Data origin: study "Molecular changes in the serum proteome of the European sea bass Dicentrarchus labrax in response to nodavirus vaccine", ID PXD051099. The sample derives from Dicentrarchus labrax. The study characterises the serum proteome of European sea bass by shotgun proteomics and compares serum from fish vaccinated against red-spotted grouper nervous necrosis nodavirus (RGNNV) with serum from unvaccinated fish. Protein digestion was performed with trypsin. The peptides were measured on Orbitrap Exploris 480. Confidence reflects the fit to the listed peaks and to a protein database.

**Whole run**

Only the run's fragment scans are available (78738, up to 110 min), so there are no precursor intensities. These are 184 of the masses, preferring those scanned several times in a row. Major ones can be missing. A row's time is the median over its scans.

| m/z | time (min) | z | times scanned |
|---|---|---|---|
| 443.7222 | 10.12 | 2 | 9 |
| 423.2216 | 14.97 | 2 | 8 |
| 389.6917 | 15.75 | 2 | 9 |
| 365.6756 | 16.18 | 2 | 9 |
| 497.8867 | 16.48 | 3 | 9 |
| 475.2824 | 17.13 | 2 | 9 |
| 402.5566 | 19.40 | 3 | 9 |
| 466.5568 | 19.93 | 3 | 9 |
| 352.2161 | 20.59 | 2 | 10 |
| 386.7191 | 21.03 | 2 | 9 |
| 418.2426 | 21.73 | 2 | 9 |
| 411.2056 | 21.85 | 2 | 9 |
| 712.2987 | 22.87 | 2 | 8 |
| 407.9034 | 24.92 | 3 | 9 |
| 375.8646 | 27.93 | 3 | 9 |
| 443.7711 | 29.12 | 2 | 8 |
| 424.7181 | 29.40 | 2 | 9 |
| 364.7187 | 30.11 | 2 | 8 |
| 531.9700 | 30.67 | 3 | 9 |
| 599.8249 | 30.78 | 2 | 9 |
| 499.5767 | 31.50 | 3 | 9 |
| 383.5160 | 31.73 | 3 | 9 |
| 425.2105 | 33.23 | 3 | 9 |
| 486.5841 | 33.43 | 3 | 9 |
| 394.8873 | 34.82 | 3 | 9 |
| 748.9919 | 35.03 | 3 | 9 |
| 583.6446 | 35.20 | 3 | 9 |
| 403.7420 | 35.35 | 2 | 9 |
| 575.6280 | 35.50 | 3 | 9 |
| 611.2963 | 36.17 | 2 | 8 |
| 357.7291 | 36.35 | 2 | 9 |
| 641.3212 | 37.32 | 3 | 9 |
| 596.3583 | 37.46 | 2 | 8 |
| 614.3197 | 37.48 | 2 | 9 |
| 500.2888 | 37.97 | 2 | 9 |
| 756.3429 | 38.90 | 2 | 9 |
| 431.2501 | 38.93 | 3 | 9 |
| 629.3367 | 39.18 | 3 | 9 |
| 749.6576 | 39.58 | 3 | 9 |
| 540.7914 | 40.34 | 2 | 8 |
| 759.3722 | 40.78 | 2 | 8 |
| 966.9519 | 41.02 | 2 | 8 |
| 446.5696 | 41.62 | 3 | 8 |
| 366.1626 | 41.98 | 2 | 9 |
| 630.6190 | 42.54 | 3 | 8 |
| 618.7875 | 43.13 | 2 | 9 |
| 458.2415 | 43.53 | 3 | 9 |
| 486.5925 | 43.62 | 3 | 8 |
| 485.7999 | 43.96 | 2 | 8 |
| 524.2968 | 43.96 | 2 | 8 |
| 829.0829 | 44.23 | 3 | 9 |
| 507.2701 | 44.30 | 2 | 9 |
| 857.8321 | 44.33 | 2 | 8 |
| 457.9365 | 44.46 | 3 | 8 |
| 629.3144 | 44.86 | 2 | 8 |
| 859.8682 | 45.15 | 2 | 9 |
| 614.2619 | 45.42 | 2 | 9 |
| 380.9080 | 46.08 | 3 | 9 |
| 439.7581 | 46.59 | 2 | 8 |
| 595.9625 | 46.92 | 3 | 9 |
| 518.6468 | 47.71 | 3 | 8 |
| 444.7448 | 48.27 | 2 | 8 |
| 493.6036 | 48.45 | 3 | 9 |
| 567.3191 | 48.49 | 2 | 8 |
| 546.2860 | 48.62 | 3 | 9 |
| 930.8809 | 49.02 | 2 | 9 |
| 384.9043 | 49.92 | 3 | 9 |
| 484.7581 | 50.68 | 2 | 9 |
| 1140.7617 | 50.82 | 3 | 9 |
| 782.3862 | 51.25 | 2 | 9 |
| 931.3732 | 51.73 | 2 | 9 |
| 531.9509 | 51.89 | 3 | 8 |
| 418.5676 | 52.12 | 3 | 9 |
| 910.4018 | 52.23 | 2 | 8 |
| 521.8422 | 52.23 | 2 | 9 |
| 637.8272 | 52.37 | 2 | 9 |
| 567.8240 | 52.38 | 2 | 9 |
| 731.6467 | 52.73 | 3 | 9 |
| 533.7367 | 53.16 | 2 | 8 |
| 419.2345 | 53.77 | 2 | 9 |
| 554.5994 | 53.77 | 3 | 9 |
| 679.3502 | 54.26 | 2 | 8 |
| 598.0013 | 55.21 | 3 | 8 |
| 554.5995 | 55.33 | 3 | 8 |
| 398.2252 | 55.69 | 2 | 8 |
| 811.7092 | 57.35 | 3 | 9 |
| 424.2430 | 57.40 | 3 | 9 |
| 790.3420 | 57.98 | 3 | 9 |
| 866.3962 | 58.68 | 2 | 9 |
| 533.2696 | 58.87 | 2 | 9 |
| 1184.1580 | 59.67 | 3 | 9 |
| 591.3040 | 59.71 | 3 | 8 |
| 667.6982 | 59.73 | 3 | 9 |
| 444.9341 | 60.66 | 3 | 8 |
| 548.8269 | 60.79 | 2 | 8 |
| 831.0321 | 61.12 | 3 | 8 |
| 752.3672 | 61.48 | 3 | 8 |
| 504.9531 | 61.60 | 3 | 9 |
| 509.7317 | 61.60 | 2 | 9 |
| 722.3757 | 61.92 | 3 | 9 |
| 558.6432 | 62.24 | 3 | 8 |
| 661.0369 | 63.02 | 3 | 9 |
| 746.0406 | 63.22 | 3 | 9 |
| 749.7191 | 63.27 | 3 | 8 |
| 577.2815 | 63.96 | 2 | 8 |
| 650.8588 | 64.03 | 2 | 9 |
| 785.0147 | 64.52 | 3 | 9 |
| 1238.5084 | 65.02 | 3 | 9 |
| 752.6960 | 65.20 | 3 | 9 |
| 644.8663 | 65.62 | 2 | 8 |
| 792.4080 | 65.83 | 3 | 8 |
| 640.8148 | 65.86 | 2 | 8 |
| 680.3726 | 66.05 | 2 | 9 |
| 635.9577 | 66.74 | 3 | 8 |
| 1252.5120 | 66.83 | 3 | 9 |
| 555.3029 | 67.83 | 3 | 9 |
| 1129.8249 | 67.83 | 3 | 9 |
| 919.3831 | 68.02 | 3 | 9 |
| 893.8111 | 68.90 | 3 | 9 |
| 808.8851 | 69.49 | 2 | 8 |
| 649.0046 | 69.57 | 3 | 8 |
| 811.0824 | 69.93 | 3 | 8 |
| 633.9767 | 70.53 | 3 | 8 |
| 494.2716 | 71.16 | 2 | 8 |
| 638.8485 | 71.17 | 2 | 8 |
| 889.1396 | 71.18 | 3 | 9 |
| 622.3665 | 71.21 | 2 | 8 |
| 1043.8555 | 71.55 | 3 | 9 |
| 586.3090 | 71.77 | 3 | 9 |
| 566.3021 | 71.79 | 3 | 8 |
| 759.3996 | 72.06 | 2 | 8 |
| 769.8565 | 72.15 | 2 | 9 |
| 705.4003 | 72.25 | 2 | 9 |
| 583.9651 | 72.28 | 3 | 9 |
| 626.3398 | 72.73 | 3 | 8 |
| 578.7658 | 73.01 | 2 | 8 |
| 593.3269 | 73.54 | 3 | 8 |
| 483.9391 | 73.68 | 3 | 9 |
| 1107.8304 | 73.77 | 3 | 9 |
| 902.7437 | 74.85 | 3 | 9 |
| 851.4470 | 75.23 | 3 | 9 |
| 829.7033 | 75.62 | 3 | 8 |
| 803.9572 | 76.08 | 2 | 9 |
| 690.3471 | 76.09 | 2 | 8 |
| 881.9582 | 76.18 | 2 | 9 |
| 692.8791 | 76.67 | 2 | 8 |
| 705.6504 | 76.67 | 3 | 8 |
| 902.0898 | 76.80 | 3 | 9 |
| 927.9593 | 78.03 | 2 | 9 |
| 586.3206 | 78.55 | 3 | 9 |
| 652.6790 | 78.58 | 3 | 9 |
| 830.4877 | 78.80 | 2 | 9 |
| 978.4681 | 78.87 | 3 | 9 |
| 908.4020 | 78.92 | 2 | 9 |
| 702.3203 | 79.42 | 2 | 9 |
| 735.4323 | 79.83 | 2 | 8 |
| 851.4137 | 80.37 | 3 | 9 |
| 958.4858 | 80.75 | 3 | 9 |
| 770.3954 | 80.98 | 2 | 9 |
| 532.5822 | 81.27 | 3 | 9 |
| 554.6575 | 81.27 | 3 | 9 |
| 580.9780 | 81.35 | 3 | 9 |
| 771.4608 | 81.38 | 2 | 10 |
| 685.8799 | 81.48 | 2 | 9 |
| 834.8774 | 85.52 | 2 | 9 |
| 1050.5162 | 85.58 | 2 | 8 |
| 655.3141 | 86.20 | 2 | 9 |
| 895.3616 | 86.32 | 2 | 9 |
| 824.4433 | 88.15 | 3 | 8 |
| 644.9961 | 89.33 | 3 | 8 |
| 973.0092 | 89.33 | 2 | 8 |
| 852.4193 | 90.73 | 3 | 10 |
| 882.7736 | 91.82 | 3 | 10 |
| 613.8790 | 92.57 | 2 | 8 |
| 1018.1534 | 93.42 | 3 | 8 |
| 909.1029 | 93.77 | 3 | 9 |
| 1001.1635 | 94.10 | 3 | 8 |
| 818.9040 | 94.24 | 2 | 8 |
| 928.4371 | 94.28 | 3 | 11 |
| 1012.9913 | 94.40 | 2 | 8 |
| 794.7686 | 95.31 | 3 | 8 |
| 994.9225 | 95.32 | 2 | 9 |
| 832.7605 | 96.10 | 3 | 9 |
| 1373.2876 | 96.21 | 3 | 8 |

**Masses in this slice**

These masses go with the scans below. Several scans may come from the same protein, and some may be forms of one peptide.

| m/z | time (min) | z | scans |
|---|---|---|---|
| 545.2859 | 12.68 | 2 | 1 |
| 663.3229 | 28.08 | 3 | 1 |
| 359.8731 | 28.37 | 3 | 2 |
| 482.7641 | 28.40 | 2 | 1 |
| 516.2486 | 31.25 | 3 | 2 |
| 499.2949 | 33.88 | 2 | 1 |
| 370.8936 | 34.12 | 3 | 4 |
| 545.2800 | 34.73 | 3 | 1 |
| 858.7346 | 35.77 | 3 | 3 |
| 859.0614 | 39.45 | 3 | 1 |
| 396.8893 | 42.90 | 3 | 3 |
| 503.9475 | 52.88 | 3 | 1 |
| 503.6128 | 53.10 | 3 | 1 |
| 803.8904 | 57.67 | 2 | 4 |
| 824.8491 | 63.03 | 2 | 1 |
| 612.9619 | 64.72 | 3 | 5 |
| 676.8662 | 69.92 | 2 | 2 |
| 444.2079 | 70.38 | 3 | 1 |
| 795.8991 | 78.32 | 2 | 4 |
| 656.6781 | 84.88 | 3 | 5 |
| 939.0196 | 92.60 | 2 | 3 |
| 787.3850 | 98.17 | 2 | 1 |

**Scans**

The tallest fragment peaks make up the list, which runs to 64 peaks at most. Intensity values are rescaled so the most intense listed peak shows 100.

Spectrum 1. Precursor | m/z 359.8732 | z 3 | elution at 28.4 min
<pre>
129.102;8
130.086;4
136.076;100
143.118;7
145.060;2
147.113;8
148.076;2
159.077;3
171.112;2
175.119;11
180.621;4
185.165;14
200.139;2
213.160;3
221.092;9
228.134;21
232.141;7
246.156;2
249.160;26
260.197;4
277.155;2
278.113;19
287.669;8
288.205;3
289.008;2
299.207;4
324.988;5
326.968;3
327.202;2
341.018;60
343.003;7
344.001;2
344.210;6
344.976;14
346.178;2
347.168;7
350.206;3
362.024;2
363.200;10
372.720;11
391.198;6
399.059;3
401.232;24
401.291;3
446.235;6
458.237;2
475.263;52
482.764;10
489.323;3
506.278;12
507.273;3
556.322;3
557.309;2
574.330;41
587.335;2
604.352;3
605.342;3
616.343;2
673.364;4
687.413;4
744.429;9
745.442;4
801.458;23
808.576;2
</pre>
Fragment matches:
- y1 +K, 147.113
- y3++ +GR, 180.621
- y4 +D, 475.263
- y5 +V, 574.330
- y5++, 287.669
- y6 +L, 687.413
- y6++, 344.210
- y7 +G, 744.429
- y7++, 372.720
- y8 +G, 801.458
- y8++, 401.232
- y9++ +Y, 482.764
- b2 +LY, 277.155
- b4 +GG, 391.198
- y1-H2O, 129.102
- y1-NH3, 130.086
- y4-NH3, 458.237
- y5-H2O, 556.322
- y5-NH3, 557.309
- a2, 249.160
- a4, 363.200
- int GL-CO, 143.118
- int GL, 171.112
- int LV-CO, 185.165
- int LV, 213.160
- int YG, 221.092
- int GGL, 228.134
- int YGG, 278.113
- int GGLV, 327.202
- immonium Y, 136.076
Call: LYGGLVDGRK
Estimated confidence: very strong, 99%
Other contenders: n/a
Protein: Vitamin K-dependent protein C (A0A8C4GQZ9)

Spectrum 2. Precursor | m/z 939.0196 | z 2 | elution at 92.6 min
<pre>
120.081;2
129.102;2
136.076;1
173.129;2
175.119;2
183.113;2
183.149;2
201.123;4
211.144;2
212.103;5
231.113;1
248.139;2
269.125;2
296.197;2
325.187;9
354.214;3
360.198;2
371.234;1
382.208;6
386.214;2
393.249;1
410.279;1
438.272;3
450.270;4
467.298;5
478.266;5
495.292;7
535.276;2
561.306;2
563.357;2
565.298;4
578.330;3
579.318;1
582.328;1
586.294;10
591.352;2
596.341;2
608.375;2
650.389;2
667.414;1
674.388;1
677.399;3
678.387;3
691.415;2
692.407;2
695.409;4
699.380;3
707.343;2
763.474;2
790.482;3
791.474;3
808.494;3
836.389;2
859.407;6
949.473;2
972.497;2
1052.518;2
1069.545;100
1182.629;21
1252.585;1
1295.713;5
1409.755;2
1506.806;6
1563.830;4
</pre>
Fragment matches:
- y1 +R, 175.119
- y3 +AN, 360.198
- y5 +PE, 586.294
- y6 +L, 699.380
- y7 +C(cam), 859.407
- y8 +I, 972.497
- y9 +P, 1069.545
- y9++, 535.276
- y10 +L, 1182.629
- y11 +L, 1295.713
- y12 +N, 1409.755
- y13 +P, 1506.806
- y14 +G, 1563.830
- b2 +VT, 201.123
- b6, 582.328
- b7 +L, 695.409
- b8 +L, 808.494
- y9-NH3, 1052.518
- b2-H2O, 183.113
- b3-H2O, 296.197
- b5-H2O, 450.270
- b6-NH3, 565.298
- b7-H2O, 677.399
- b7-NH3, 678.387
- b8-H2O, 790.482
- b8-NH3, 791.474
- a2, 173.129
- a7, 667.414
- int LP-CO, 183.149
- int LP, 211.144
- int PN, 212.103
- int GPN, 269.125
- int PNL, 325.187
- int LGPN, 382.208
- int PNLL, 438.272
Call: VTLGPNLLPIC(cam)LPEANR
Estimated confidence: very strong, 99%
Other contenders: n/a
Protein: Vitamin K-dependent protein C (A0A8C4GQZ9)

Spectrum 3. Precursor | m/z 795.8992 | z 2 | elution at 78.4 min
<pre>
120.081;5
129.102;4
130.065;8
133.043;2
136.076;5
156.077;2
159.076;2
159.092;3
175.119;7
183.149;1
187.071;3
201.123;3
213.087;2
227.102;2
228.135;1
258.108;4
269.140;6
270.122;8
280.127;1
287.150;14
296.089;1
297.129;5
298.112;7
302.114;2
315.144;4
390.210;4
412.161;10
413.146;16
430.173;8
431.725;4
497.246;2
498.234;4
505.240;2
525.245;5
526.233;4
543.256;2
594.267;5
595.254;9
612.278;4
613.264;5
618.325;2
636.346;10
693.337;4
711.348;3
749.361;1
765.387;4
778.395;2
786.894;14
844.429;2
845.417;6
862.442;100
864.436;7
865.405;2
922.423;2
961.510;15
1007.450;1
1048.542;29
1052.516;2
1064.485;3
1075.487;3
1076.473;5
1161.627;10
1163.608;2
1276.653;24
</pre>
Fragment matches:
- y1 +R, 175.119
- y5, 636.346
- y6 +E, 765.387
- y7 +P, 862.442
- y7++, 431.725
- y8 +V, 961.510
- y9 +S, 1048.542
- y10 +L, 1161.627
- y11 +D, 1276.653
- b2 +QW, 315.144
- b3 +D, 430.173
- b4 +L, 543.256
- y7-H2O, 844.429
- y7-NH3, 845.417
- b3-H2O, 412.161
- b3-NH3, 413.146
- b4-H2O, 525.245
- b4-NH3, 526.233
- b5-H2O, 612.278
- b5-NH3, 613.264
- b6-H2O, 711.348
- a2, 287.150
- parent-H2O++, 786.894
- int EG-CO, 159.076
- int EG, 187.071
- int LS, 201.123
- int PE, 227.102
- int WD, 302.114
- immonium Y, 136.076
- immonium W, 159.092
Call: QWDLSVPEGYQLR
Estimated confidence: very strong, 99%
Other contenders: n/a
Protein: Vitamin K-dependent protein C (A0A8C4GQZ9)

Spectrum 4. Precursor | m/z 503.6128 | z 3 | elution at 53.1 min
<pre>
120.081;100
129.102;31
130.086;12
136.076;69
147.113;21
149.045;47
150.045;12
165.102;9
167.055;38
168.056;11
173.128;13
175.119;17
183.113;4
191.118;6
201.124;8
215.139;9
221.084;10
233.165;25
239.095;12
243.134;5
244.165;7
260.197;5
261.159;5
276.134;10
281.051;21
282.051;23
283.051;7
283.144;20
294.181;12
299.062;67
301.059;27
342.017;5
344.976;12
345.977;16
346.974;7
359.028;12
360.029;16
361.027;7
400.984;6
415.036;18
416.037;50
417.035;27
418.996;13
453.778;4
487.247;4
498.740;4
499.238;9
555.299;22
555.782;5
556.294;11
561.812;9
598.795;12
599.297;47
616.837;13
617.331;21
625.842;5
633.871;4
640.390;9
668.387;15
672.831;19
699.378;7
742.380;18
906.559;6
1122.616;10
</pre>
Fragment matches:
- y1 +K, 147.113
- y2 +L, 260.197
- y6, 742.380
- b5, 555.299
- b6 +L, 668.387
- y1-H2O, 129.102
- y1-NH3, 130.086
- a6, 640.390
- immonium Y, 136.076
Call: RQGVNLVTSYMLK
Estimated confidence: strong, 90%
Other contenders: n/a
Protein: Vitamin K-dependent protein C (A0A8C4GQZ9)

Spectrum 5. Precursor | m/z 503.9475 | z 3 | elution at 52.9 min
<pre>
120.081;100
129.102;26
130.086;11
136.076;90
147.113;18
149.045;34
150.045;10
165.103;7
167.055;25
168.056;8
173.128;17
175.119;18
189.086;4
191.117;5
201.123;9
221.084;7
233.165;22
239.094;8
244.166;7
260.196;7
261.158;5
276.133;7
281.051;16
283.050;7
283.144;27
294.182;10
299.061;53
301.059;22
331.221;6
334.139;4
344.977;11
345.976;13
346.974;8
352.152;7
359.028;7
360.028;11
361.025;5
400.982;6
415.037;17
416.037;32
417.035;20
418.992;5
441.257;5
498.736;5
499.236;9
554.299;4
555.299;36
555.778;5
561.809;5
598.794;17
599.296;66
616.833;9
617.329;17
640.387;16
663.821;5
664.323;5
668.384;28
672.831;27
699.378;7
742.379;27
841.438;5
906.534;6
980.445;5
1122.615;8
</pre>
Fragment matches:
- y1 +K, 147.113
- y2 +L, 260.196
- y4 +YM, 554.299
- y6 +TS, 742.379
- b4, 441.257
- b5 +N, 555.299
- b6 +L, 668.384
- y1-H2O, 129.102
- y1-NH3, 130.086
- a6, 640.387
- int TSY-H2O, 334.139
- int TSY, 352.152
- immonium Y, 136.076
Call: RQGVNLVTSYMLK with an M+1 precursor
Estimated confidence: very strong, 99%
Other contenders: n/a
Protein: Vitamin K-dependent protein C (A0A8C4GQZ9)

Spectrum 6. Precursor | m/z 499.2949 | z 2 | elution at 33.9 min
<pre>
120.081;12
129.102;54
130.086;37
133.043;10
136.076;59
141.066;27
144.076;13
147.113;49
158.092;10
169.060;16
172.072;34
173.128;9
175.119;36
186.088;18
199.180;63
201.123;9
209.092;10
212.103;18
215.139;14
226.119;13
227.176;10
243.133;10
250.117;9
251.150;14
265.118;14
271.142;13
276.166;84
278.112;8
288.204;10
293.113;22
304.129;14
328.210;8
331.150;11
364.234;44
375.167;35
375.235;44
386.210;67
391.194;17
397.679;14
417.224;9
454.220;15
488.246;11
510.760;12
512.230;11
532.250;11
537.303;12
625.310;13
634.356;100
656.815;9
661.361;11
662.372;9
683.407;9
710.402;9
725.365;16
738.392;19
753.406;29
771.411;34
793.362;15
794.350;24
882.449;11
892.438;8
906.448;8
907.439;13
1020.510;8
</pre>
Fragment matches:
- y1 +K, 147.113
- y4 +NYI, 537.303
- y5 +P, 634.356
- y6 +H, 771.411
- y6++, 386.210
- b2 +II, 227.176
- b3 +H, 364.234
- b6 +PNY, 738.392
- y1-H2O, 129.102
- y1-NH3, 130.086
- a2, 199.180
- a6, 710.402
- int PNY, 375.167
- int PNYI, 488.246
- immonium Y, 136.076
Call: IIHPNYIK
Estimated confidence: very strong, 98%
Other contenders: n/a
Protein: Vitamin K-dependent protein C (A0A8C4GQZ9)

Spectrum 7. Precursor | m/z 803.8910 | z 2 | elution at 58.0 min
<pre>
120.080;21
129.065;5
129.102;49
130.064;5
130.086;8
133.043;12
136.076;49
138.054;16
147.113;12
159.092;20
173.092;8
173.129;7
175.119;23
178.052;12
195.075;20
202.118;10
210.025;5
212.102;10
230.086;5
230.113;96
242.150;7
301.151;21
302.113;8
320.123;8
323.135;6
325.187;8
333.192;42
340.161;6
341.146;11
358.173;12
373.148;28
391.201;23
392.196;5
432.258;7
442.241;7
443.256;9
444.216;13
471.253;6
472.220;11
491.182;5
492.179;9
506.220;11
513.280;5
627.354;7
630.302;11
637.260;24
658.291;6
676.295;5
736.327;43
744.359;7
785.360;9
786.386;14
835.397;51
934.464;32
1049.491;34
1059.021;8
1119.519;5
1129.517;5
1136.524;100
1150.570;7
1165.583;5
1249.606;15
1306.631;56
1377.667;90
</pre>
Fragment matches:
- y1 +R, 175.119
- y4 +DSE, 506.220
- y5 +M, 637.260
- y6 +V, 736.327
- y7 +V, 835.397
- y8 +V, 934.464
- y9 +D, 1049.491
- y10 +S, 1136.524
- y11 +L, 1249.606
- y12 +G, 1306.631
- y13 +A, 1377.667
- b2 +TQ, 230.113
- b3 +A, 301.151
- b4 +G, 358.173
- b5 +L, 471.253
- y14-H2O++, 744.359
- b2-H2O, 212.102
- b4-H2O, 340.161
- b4-NH3, 341.146
- a2, 202.118
- int AG, 129.065
- int AGL, 242.150
Call: TQAGLSDVVVMDSER
Estimated confidence: very strong, 99%
Other contenders: n/a
Protein: Vitamin K-dependent protein C (A0A8C4GQZ9)

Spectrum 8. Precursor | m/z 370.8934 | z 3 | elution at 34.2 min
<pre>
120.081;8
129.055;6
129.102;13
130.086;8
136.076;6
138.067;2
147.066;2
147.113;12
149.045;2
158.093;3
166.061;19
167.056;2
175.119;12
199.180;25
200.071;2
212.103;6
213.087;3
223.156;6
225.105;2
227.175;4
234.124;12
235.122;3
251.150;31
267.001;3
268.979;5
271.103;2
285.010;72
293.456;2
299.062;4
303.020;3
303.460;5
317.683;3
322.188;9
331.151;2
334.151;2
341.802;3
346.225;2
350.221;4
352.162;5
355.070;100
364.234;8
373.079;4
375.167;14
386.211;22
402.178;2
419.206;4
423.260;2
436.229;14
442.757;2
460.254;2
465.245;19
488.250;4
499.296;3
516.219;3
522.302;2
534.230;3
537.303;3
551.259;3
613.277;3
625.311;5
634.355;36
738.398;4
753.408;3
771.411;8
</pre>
Against scan 6, the neutral mass is about 113.08 Da heavier. The peaks in common include that scan's b2, y1, y4, y5, y6 and y6++.
Fragment matches:
- y1 +K, 147.113
- y3 +YI, 423.260
- y4 +N, 537.303
- y5 +P, 634.355
- y5++, 317.683
- y6 +H, 771.411
- y6++, 386.211
- y7++ +I, 442.757
- y8++ +I, 499.296
- b2 +II, 227.175
- y1-H2O, 129.102
- y1-NH3, 130.086
- a2, 199.180
- int IIH, 364.234
- int PNY, 375.167
- int PNYI, 488.250
- immonium Y, 136.076
Call: IIIHPNYIK
Estimated confidence: very strong, 99%
Other contenders: n/a
Protein: Vitamin K-dependent protein C (A0A8C4GQZ9)
Likely also present: IHVDPDNFR/3 at m/z 371.52, with y1 175.119, b2 251.150, y2 322.188, b3 350.221, y3 436.229, b4 465.245, y4 551.259

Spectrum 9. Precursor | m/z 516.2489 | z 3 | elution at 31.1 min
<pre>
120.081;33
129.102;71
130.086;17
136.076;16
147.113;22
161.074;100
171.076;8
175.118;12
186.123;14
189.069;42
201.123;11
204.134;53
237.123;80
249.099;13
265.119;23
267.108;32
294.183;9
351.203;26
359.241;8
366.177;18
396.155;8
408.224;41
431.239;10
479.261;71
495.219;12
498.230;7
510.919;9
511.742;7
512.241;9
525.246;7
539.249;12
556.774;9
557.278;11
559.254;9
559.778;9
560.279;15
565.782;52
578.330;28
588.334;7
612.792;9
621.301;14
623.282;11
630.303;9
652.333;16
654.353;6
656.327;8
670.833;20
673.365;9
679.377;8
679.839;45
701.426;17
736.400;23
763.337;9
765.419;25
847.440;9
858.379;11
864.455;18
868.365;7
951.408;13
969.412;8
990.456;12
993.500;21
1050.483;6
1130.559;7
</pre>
Fragment matches:
- y1 +K, 147.113
- y2 +G, 204.134
- y3 +F, 351.203
- y4 +G, 408.224
- y5 +A, 479.261
- y6 +V, 578.330
- y7 +T, 679.377
- y8 +G, 736.400
- y9 +Q, 864.455
- y10 +E, 993.500
- y11 +H, 1130.559
- y11++, 565.782
- y12++ +E, 630.303
- y13++ +V, 679.839
- b2 +GM, 189.069
- b8, 868.365
- b9 +T, 969.412
- y1-H2O, 129.102
- y1-NH3, 130.086
- y2-H2O, 186.123
- y11-H2O++, 556.774
- y12-H2O++, 621.301
- y13-H2O++, 670.833
- a2, 161.074
- int TV, 201.123
- int EH-H2O, 249.099
- int EH, 267.108
- int VEH, 366.177
- int VEHE, 495.219
- immonium F, 120.081
- y11-H2O++ 13C, 557.278
Call: GMVEHEQGTVAGFGK
Estimated confidence: very strong, 99%
Other contenders: n/a
Protein: Vitamin K-dependent protein C (A0A8C4GQZ9)

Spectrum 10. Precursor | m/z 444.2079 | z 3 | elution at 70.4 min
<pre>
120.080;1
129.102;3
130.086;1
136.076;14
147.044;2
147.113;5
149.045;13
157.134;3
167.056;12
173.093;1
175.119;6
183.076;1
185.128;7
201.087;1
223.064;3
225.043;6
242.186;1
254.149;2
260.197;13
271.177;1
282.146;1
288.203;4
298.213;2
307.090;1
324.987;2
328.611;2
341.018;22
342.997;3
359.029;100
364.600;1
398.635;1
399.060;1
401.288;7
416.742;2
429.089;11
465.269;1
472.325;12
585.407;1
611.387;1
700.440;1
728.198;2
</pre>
Fragment matches:
- y1 +R, 175.119
- y2 +I, 288.203
- y3 +L, 401.288
- y4 +A, 472.325
- y5 +I, 585.407
- y6 +D, 700.440
- y2-NH3, 271.177
- b6-H2O, 728.198
- immonium F, 120.080
Call: TDFDNDIALIR plus a potassium ion in place of a proton (+37.956 Da), site not determined
Estimated confidence: weak, 40%
Other contenders: n/a
Protein: Vitamin K-dependent protein C (A0A8C4GQZ9), if the peptide is right

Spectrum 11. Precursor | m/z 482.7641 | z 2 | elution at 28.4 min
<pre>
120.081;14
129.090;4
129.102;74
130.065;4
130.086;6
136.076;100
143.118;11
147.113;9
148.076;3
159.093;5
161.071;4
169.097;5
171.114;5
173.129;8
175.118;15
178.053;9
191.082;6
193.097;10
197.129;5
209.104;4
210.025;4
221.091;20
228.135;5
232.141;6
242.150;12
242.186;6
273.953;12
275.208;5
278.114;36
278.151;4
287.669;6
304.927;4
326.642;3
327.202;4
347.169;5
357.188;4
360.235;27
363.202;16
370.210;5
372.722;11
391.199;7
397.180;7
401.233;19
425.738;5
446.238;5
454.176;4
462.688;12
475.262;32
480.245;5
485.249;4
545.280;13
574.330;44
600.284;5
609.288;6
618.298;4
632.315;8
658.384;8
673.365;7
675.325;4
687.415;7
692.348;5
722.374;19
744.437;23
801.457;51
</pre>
Relative to scan 1, this peptide measures about 113.08 Da lighter. The peaks in common include scan 1's y4, y5, y5++, y6, y7, y7++, y8 and y8++. Moved by the same mass: that scan's b4 to 278.114 (b3 here).
Fragment matches:
- y1 +K, 147.113
- y3 +GR, 360.235
- y4 +D, 475.262
- y5 +V, 574.330
- y5++, 287.669
- y6 +L, 687.415
- y7 +G, 744.437
- y7++, 372.722
- y8 +G, 801.457
- y8++, 401.233
- b2 +YG, 221.091
- b3 +G, 278.114
- b4 +L, 391.199
- y1-H2O, 129.102
- y1-NH3, 130.086
- a2, 193.097
- a4, 363.202
- int GL-CO, 143.118
- int GL, 171.114
- int GGL, 228.135
- int GGLV, 327.202
- immonium Y, 136.076
Call: YGGLVDGRK
Estimated confidence: very strong, 99%
Other contenders: n/a
Protein: Vitamin K-dependent protein C (A0A8C4GQZ9)

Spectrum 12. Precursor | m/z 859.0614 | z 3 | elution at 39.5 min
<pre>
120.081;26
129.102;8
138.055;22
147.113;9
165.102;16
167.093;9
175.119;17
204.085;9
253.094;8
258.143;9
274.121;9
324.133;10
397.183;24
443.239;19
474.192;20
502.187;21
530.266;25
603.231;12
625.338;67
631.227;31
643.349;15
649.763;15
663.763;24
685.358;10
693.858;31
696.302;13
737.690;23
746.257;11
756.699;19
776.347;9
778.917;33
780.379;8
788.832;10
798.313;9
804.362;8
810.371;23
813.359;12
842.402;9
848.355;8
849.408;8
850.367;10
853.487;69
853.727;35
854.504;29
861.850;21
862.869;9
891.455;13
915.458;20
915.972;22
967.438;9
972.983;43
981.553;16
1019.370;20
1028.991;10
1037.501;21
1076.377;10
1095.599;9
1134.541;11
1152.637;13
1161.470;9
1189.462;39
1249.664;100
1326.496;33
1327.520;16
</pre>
Fragment matches:
- y1 +R, 175.119
- y4 +PGN, 443.239
- y5 +S, 530.266
- y6 +L, 643.349
- y8 +PI, 853.487
- y9 +Q, 981.553
- y10 +N, 1095.599
- y12 +PG, 1249.664
- y12++, 625.338
- y13++ +H, 693.858
- y15++ +GI, 778.917
- y18++ +SAD, 915.458
- y19++ +N(deam), 972.983
- y20++ +E, 1037.501
- y21+++ +H, 737.690
- y22++ +G, 1134.541
- y22+++, 756.699
- b4, 502.187
- b5 +E, 631.227
- b6 +N(deam), 746.257
- b9 +SAD, 1019.370
- b10 +G, 1076.377
- b11 +I, 1189.462
- b12 +H, 1326.496
- b12++, 663.763
- b16++, 861.850
- y13-NH3++, 685.358
- y20-NH3++, 1028.991
- a4, 474.192
- a5, 603.231
- a11, 1161.470
- int GHE, 324.133
- int PGNQ, 397.183
- immonium F, 120.081
Call: FC(cam)GHEN(deam)SADGIHPGNQPILSPGNR
Estimated confidence: very strong, 99%
Other contenders: n/a
Protein: Vitamin K-dependent protein C (A0A8C4GQZ9)

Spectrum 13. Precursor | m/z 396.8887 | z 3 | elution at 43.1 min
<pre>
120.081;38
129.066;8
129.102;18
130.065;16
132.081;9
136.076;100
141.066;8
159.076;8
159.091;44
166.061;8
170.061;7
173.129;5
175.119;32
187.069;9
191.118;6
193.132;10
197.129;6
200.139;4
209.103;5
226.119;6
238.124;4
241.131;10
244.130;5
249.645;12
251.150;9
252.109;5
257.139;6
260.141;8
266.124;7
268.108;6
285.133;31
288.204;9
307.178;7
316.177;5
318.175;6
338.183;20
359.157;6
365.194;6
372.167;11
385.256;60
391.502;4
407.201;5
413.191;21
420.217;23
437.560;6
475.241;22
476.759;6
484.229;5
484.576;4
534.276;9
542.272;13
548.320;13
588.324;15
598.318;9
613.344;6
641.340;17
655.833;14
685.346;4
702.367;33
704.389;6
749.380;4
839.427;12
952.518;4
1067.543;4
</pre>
Fragment matches:
- y1 +R, 175.119
- y2 +L, 288.204
- y3 +P, 385.256
- y3++, 193.132
- y4 +Y, 548.320
- b3 +YAH, 372.167
- b5 +IG, 542.272
- b6 +V, 641.340
- a6, 613.344
- immonium Y, 136.076
Call: YAHIGVYPLR
Estimated confidence: very strong, 99%
Other contenders: n/a
Protein: Vitamin K-dependent protein C (A0A8C4GQZ9)

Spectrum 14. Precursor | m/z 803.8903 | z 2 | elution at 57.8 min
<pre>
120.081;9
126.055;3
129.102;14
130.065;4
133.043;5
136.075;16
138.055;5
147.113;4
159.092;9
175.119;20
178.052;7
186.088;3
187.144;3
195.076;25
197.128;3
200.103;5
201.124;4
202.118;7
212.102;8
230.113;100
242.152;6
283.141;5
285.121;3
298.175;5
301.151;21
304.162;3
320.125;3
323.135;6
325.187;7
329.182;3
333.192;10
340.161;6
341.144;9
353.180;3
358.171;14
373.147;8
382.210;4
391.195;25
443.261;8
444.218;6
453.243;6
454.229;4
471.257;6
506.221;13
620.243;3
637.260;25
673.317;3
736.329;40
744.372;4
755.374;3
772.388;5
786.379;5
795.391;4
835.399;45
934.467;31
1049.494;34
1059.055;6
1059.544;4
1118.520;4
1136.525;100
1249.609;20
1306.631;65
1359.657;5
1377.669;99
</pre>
The same precursor as scan 7 and at about the same time. Recurring here: that scan's y6, y7, y8, y9, y10, y11, y12 and y13.
Fragment matches:
- y1 +R, 175.119
- y2 +E, 304.162
- y3 +S, 391.195
- y4 +D, 506.221
- y5 +M, 637.260
- y6 +V, 736.329
- y7 +V, 835.399
- y8 +V, 934.467
- y9 +D, 1049.494
- y10 +S, 1136.525
- y11 +L, 1249.609
- y12 +G, 1306.631
- y13 +A, 1377.669
- b2 +TQ, 230.113
- b3 +A, 301.151
- b4 +G, 358.171
- b5 +L, 471.257
- b7 +SD, 673.317
- b8 +V, 772.388
- y10-H2O, 1118.520
- y13-H2O, 1359.657
- b2-H2O, 212.102
- b3-H2O, 283.141
- b4-H2O, 340.161
- b4-NH3, 341.144
- b5-H2O, 453.243
- b5-NH3, 454.229
- a2, 202.118
- a5, 443.261
- int QA, 200.103
- int LS, 201.124
- int AGL, 242.152
- int AGLS, 329.182
Call: TQAGLSDVVVMDSER
Estimated confidence: very strong, 99%
Other contenders: n/a
Protein: Vitamin K-dependent protein C (A0A8C4GQZ9)

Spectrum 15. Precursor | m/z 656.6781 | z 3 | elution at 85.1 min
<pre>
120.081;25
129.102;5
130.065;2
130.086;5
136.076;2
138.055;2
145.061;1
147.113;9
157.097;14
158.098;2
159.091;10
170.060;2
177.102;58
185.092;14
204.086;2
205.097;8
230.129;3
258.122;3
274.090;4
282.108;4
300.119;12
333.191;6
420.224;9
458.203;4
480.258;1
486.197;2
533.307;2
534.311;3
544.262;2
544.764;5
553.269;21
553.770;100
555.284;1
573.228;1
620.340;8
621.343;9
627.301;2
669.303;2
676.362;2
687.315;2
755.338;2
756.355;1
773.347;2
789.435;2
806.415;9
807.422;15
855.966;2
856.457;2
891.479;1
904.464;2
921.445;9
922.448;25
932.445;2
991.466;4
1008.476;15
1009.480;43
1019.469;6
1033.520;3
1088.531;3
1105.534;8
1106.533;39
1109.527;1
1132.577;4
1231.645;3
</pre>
Fragment matches:
- y6, 676.362
- y7 +L, 789.435
- y8 +D, 904.464
- y9 +E, 1033.520
- y10 +V, 1132.577
- y11 +V, 1231.645
- y15++, 806.415
- y16++ +V, 855.966
- y17++ +A, 891.479
- b2 +WA, 258.122
- a2, 230.129
- immonium W, 159.091
Call: WAVTAAHVVEDLAETSLR
Estimated confidence: strong, 90%
Other contenders: n/a
Protein: Vitamin K-dependent protein C (A0A8C4GQZ9)
Likely also present: GFPSDWSLSWK/2 at m/z 655.31, with y1 147.113, b2 205.097, y2 333.191, y3 420.224, y4 533.307, y5 620.340, y7 921.445, y8 1008.476

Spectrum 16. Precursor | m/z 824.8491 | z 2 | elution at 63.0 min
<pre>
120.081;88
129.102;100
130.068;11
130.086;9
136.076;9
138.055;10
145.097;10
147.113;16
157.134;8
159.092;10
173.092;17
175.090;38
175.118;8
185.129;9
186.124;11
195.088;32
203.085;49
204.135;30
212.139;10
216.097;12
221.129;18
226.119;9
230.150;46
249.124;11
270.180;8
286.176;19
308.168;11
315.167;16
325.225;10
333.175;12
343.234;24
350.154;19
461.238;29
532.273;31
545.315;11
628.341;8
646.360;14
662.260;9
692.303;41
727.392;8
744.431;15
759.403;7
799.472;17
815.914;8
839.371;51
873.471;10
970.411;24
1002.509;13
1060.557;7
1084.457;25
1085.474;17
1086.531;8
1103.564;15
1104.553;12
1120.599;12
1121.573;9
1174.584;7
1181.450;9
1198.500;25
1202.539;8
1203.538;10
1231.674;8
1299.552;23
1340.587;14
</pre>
Fragment matches:
- y1 +K, 147.113
- y2 +G, 204.135
- y3 +E, 333.175
- y5 +GA, 461.238
- y6 +A, 532.273
- y7 +C(cam), 692.303
- y8 +F, 839.371
- y9 +M, 970.411
- y10 +N, 1084.457
- y11 +N, 1198.500
- y12 +T, 1299.552
- b2 +MA, 203.085
- b3 +F, 350.154
- y1-H2O, 129.102
- y1-NH3, 130.086
- y2-H2O, 186.124
- y3-H2O, 315.167
- b6-NH3, 662.260
- a2, 175.090
- int TN, 216.097
- int FT-CO, 221.129
- int FT, 249.124
- immonium F, 120.081
Call: MAFTNNMFC(cam)AGAEGK
Estimated confidence: very strong, 99%
Other contenders: n/a
Protein: Vitamin K-dependent protein C (A0A8C4GQZ9)

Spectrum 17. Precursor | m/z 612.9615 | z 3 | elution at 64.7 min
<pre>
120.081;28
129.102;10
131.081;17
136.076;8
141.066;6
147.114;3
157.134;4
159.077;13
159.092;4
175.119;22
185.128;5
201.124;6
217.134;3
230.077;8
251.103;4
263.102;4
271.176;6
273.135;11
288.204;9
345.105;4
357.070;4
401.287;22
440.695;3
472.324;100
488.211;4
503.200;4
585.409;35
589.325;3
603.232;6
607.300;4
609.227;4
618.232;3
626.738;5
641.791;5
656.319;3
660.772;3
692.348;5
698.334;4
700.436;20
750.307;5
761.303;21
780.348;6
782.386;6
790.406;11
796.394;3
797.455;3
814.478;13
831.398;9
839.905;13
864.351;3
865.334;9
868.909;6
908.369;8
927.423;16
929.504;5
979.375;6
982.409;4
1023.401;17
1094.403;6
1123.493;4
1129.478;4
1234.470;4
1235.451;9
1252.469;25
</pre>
Fragment matches:
- y1 +R, 175.119
- y2 +I, 288.204
- y3 +L, 401.287
- y4 +A, 472.324
- y5 +I, 585.409
- y6 +D, 700.436
- y7 +N, 814.478
- y8 +D, 929.504
- y13++, 782.386
- y14++ +D, 839.905
- b2 +GT, 159.077
- b7, 761.303
- b8 +F, 908.369
- b9 +D, 1023.401
- b11 +ND, 1252.469
- b11++, 626.738
- y2-NH3, 271.176
- y7-NH3, 797.455
- y14-NH3++, 831.398
- b2-H2O, 141.066
- b9-H2O++, 503.200
- b11-H2O, 1234.470
- b11-NH3, 1235.451
- b11-NH3++, 618.232
- a2, 131.081
- int IA-CO, 157.134
- int IA, 185.128
- int DN, 230.077
- int DF, 263.102
- int DND, 345.105
- int TDDR, 488.211
- immonium F, 120.081
Call: GTDDRTDFDNDIALIR
Estimated confidence: very strong, 99%
Other contenders: n/a
Protein: Vitamin K-dependent protein C (A0A8C4GQZ9)

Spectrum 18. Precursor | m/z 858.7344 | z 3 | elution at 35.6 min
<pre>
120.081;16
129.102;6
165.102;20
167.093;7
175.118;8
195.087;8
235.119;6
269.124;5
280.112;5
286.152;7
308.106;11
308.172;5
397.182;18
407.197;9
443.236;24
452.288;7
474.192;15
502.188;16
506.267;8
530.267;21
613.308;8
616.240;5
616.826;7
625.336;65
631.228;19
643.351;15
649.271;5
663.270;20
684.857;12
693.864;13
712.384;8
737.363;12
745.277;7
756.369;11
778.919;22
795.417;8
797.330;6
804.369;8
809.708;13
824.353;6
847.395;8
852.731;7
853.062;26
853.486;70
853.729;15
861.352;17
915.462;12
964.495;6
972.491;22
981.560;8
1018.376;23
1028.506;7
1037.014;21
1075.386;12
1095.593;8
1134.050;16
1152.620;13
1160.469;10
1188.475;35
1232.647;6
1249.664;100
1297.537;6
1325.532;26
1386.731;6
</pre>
Compared with scan 12, the neutral mass is about 0.98 Da lighter. The peaks in common include scan 12's y8, y9, y10, y12, y12++, y13++, y15++ and y18++. Moved by the same mass: scan 12's b6 to 745.277, b9 to 1018.376, b10 to 1075.386, b11 to 1188.475, b12 to 1325.532.
Fragment matches:
- y1 +R, 175.118
- y4 +PGN, 443.236
- y5 +S, 530.267
- y6 +L, 643.351
- y8 +PI, 853.486
- y9 +Q, 981.560
- y10 +N, 1095.593
- y11 +G, 1152.620
- y12 +P, 1249.664
- y12++, 625.336
- y13 +H, 1386.731
- y13++, 693.864
- y15++ +GI, 778.919
- y18++ +SAD, 915.462
- y19++ +N, 972.491
- y20++ +E, 1037.014
- y21+++ +H, 737.363
- y22++ +G, 1134.050
- y22+++, 756.369
- y23+++ +C(cam), 809.708
- b2 +FC(cam), 308.106
- b4 +GH, 502.188
- b5 +E, 631.228
- b6 +N, 745.277
- b9 +SAD, 1018.376
- b10 +G, 1075.386
- b11 +I, 1188.475
- b12 +H, 1325.532
- b12++, 663.270
- b15++ +PGN, 797.330
- b16++ +Q, 861.352
- y12-NH3, 1232.647
- y12-NH3++, 616.826
- y13-H2O++, 684.857
- y20-NH3++, 1028.506
- a2, 280.112
- a4, 474.192
- a12, 1297.537
- parent-H2O+++, 852.731
- parent-NH3+++, 853.062
- int GH-CO, 167.093
- int GH, 195.087
- int HP, 235.119
- int PGN, 269.124
- int GIH, 308.172
- int PGNQ, 397.182
- int QPIL, 452.288
- immonium F, 120.081
Call: FC(cam)GHENSADGIHPGNQPILSPGNR
Estimated confidence: very strong, 99%
Other contenders: n/a
Protein: Vitamin K-dependent protein C (A0A8C4GQZ9)

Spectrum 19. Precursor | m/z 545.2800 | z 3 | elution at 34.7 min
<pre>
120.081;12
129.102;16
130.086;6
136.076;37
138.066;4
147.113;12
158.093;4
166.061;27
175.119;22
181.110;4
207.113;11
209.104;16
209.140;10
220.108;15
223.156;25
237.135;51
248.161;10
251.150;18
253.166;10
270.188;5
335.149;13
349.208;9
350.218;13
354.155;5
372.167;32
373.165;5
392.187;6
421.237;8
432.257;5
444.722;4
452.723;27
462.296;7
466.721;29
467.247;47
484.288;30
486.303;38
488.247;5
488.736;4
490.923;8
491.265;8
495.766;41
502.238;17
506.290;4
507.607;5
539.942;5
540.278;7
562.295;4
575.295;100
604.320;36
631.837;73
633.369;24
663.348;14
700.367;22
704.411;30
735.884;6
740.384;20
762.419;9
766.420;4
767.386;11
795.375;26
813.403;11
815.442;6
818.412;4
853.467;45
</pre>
Fragment matches:
- y1 +R, 175.119
- y2 +C(cam), 335.149
- y9++, 575.295
- y10++ +I, 631.837
- y11++ +H, 700.367
- y11+++, 467.247
- y12++ +A, 735.884
- y12+++, 490.923
- b3 +YAH, 372.167
- y1-NH3, 158.093
- y6-NH3, 813.403
- y7-H2O++, 488.247
- y7-NH3++, 488.736
- b3-H2O, 354.155
- a2, 207.113
- immonium Y, 136.076
Call: YAHIGVYPLREC(cam)R
Estimated confidence: very strong, 99%
Other contenders: n/a
Protein: Vitamin K-dependent protein C (A0A8C4GQZ9)
Likely also present: LRVDPANFR/2 at m/z 544.30, with b4 484.288, y5 604.320, b7 766.420, y7 818.412

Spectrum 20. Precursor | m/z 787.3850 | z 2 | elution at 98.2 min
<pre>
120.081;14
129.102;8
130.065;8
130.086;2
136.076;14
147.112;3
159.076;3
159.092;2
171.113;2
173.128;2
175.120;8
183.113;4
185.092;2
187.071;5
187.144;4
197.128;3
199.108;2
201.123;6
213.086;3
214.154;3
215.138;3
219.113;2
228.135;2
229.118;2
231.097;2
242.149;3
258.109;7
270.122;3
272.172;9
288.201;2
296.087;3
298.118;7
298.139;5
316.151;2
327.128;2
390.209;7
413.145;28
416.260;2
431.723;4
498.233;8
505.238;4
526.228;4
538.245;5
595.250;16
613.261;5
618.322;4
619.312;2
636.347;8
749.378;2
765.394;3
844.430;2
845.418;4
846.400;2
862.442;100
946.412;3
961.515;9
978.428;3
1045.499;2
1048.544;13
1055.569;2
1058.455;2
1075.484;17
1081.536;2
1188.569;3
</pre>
Relative to scan 3, the neutral mass is about 17.03 Da lighter. Shared peaks include scan 3's y1, y5, y6, y7, y7++, y8 and y9. Moved by the same mass: that scan's b2 to 298.118, b3 to 413.145, b4 to 526.228.
Fragment matches:
- y1 +R, 175.120
- y2 +L, 288.201
- y3 +Q, 416.260
- y5 +GY, 636.347
- y6 +E, 765.394
- y7 +P, 862.442
- y7++, 431.723
- y8 +V, 961.515
- y9 +S, 1048.544
- b2 +(pyro)-QW, 298.118
- b3 +D, 413.145
- b4 +L, 526.228
- b5 +S, 613.261
- y5-NH3, 619.312
- y7-H2O, 844.430
- y7-NH3, 845.418
- b5-H2O, 595.250
- b9-NH3, 978.428
- a2, 270.122
- a4, 498.233
- int LS-CO, 173.128
- int LS-H2O, 183.113
- int VP, 197.128
- int LS, 201.123
- int QL-CO, 214.154
- int DL, 229.118
- int QL, 242.149
- int DLS-H2O, 298.139
- int DLS, 316.151
- immonium Y, 136.076
- immonium W, 159.092
Call: (pyro)-QWDLSVPEGYQLR
Estimated confidence: very strong, 99%
Other contenders: n/a
Protein: Vitamin K-dependent protein C (A0A8C4GQZ9)
Likely also present: GEALTEETDVQLPDNMIDGSAR/3 at m/z 787.70, with b2 187.071, b3 258.109, y4 390.209, y5 505.238, y6 618.322, y10 1075.484, y11 1188.569

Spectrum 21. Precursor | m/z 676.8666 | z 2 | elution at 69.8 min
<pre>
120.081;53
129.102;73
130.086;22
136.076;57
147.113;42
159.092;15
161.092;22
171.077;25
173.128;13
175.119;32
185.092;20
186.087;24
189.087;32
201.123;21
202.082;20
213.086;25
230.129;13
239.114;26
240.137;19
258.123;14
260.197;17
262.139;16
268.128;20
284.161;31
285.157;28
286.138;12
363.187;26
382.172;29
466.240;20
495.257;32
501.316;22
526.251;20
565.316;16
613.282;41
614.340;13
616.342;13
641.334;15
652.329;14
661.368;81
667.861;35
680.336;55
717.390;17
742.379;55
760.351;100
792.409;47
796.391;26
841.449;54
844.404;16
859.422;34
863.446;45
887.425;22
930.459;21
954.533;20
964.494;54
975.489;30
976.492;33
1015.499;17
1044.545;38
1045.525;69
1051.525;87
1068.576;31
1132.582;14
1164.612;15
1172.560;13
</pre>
Compared with scan 4, this peptide measures about 156.10 Da lighter. Shared peaks include that scan's y1, y2 and y6.
Fragment matches:
- y1 +K, 147.113
- y2 +L, 260.197
- y5 +SYM, 641.334
- y6 +T, 742.379
- y7 +V, 841.449
- y8 +L, 954.533
- y9 +N, 1068.576
- b2 +QG, 186.087
- b3 +V, 285.157
- y1-H2O, 129.102
- y1-NH3, 130.086
- b3-NH3, 268.128
- b4-NH3, 382.172
- b5-NH3, 495.257
- parent-H2O++, 667.861
- immonium Y, 136.076
Call: QGVNLVTSYMLK
Estimated confidence: very strong, 99%
Other contenders: n/a
Protein: Vitamin K-dependent protein C (A0A8C4GQZ9)
Likely also present: TSLSTAMPEFIR/2 at m/z 676.85, with y1 175.119, b2 189.087, y5 661.368, y6 792.409, y7 863.446, y8 964.494, y9 1051.525, y10 1164.612

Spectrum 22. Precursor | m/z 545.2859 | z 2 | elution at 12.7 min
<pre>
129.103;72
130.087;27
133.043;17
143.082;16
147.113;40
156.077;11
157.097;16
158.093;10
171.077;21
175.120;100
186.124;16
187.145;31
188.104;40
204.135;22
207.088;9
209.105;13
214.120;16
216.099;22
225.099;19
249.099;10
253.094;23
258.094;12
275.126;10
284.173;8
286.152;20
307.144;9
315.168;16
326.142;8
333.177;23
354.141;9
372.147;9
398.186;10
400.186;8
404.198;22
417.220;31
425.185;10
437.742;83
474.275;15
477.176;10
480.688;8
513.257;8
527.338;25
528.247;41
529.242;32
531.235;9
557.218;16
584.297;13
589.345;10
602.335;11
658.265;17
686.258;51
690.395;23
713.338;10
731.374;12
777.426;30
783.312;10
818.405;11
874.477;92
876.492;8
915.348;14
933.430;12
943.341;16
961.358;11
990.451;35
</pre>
Fragment matches:
- y1 +R, 175.120
- y5, 589.345
- y6 +T, 690.395
- y7 +S, 777.426
- y8 +P, 874.477
- y8++, 437.742
- b2 +NT, 216.099
- b4 +PS, 400.186
- y1-NH3, 158.093
- a2, 188.104
Call: NTPSTATNKR
Estimated confidence: very strong, 99%
Other contenders: n/a
Protein: Vitamin K-dependent protein C (A0A8C4GQZ9)
Likely also present: VGDSEQGQAAK/2 at m/z 545.26, with y1 147.113, b2 157.097, y7 731.374, y8 818.405, y9 933.430, y10 990.451

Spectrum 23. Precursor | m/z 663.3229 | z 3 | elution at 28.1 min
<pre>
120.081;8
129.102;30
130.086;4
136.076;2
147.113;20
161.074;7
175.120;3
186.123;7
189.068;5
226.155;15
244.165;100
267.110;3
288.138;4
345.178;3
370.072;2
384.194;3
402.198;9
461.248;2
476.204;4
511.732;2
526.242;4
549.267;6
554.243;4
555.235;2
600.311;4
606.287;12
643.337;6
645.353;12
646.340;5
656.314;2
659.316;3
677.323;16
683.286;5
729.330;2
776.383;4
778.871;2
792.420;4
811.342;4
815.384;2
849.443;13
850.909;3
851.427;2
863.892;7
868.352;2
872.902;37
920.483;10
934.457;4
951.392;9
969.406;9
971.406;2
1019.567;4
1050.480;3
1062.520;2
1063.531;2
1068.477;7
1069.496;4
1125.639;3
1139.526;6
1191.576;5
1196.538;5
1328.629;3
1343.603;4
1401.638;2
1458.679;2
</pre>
Relative to scan 9, this peptide measures about 441.22 Da heavier. Shared peaks include scan 9's b2, b8, b9 and y1. Shifted by that mass: scan 9's y2 to 645.353 (y6 here), y3 to 792.420 (y7 here), y4 to 849.443 (y8 here), y5 to 920.483 (y9 here), y6 to 1019.567 (y10 here).
Fragment matches:
- y1 +K, 147.113
- y2 +P, 244.165
- y6, 645.353
- y7 +F, 792.420
- y8 +G, 849.443
- y9 +A, 920.483
- y10 +V, 1019.567
- y16++, 850.909
- b2 +GM, 189.068
- b3 +V, 288.138
- b5 +EH, 554.243
- b6 +E, 683.286
- b7 +Q, 811.342
- b8 +G, 868.352
- b9 +T, 969.406
- b10 +V, 1068.477
- b11 +A, 1139.526
- b12 +G, 1196.538
- b13 +F, 1343.603
- b16++ +GKT, 815.384
- b17++ +D, 872.902
- y1-H2O, 129.102
- y1-NH3, 130.086
- y2-H2O, 226.155
- b9-H2O, 951.392
- b9-H2O++, 476.204
- b10-H2O, 1050.480
- b17-H2O++, 863.892
- a2, 161.074
- a5, 526.242
- int GK, 186.123
- int EH, 267.110
- int KTD, 345.178
- int GKTD, 402.198
- immonium F, 120.081
Call: GMVEHEQGTVAGFGKTDPK
Estimated confidence: very strong, 99%
Other contenders: n/a
Protein: Vitamin K-dependent protein C (A0A8C4GQZ9)

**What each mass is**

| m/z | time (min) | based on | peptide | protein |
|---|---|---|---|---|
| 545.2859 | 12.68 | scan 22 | NTPSTATNKR | Vitamin K-dependent protein C (A0A8C4GQZ9) |
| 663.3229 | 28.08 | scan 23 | GMVEHEQGTVAGFGKTDPK | Vitamin K-dependent protein C (A0A8C4GQZ9) |
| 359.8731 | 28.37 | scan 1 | LYGGLVDGRK | Vitamin K-dependent protein C (A0A8C4GQZ9) |
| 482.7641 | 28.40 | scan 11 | YGGLVDGRK | Vitamin K-dependent protein C (A0A8C4GQZ9) |
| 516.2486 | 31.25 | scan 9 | GMVEHEQGTVAGFGK | Vitamin K-dependent protein C (A0A8C4GQZ9) |
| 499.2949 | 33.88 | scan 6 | IIHPNYIK | Vitamin K-dependent protein C (A0A8C4GQZ9) |
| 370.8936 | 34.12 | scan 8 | IIIHPNYIK | Vitamin K-dependent protein C (A0A8C4GQZ9) |
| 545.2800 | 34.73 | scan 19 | YAHIGVYPLREC(cam)R | Vitamin K-dependent protein C (A0A8C4GQZ9) |
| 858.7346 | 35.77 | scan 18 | FC(cam)GHENSADGIHPGNQPILSPGNR | Vitamin K-dependent protein C (A0A8C4GQZ9) |
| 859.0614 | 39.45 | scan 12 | FC(cam)GHEN(deam)SADGIHPGNQPILSPGNR | Vitamin K-dependent protein C (A0A8C4GQZ9) |
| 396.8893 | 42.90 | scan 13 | YAHIGVYPLR | Vitamin K-dependent protein C (A0A8C4GQZ9) |
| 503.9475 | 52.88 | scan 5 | RQGVNLVTSYMLK with an M+1 precursor | Vitamin K-dependent protein C (A0A8C4GQZ9) |
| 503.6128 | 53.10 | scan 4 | RQGVNLVTSYMLK | Vitamin K-dependent protein C (A0A8C4GQZ9) |
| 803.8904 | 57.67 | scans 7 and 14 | TQAGLSDVVVMDSER | Vitamin K-dependent protein C (A0A8C4GQZ9) |
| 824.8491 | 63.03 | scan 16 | MAFTNNMFC(cam)AGAEGK | Vitamin K-dependent protein C (A0A8C4GQZ9) |
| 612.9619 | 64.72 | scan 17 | GTDDRTDFDNDIALIR | Vitamin K-dependent protein C (A0A8C4GQZ9) |
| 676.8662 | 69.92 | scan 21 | QGVNLVTSYMLK | Vitamin K-dependent protein C (A0A8C4GQZ9) |
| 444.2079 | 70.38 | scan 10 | TDFDNDIALIR and a potassium ion in place of a proton (+37.956 Da), position not fixed by the fragments (only a guess) | Vitamin K-dependent protein C (A0A8C4GQZ9), if the peptide is right |
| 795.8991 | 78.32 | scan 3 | QWDLSVPEGYQLR | Vitamin K-dependent protein C (A0A8C4GQZ9) |
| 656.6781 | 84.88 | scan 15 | WAVTAAHVVEDLAETSLR | Vitamin K-dependent protein C (A0A8C4GQZ9) |
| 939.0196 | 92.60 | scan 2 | VTLGPNLLPIC(cam)LPEANR | Vitamin K-dependent protein C (A0A8C4GQZ9) |
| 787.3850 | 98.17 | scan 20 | (pyro)-QWDLSVPEGYQLR | Vitamin K-dependent protein C (A0A8C4GQZ9) |

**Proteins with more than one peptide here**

- Scans 1, 2, 3, 4, 5, 6, 7, 8, 9, 11, 12, 13, 14, 15, 16, 17, 18, 19, 20, 21, 22 and 23: 18 peptides of Vitamin K-dependent protein C (A0A8C4GQZ9). These scans cover residues 196-223, 226-265, 270-356, 387-399 and 430-453 of its 1036 residues. Scan 10 may belong here too.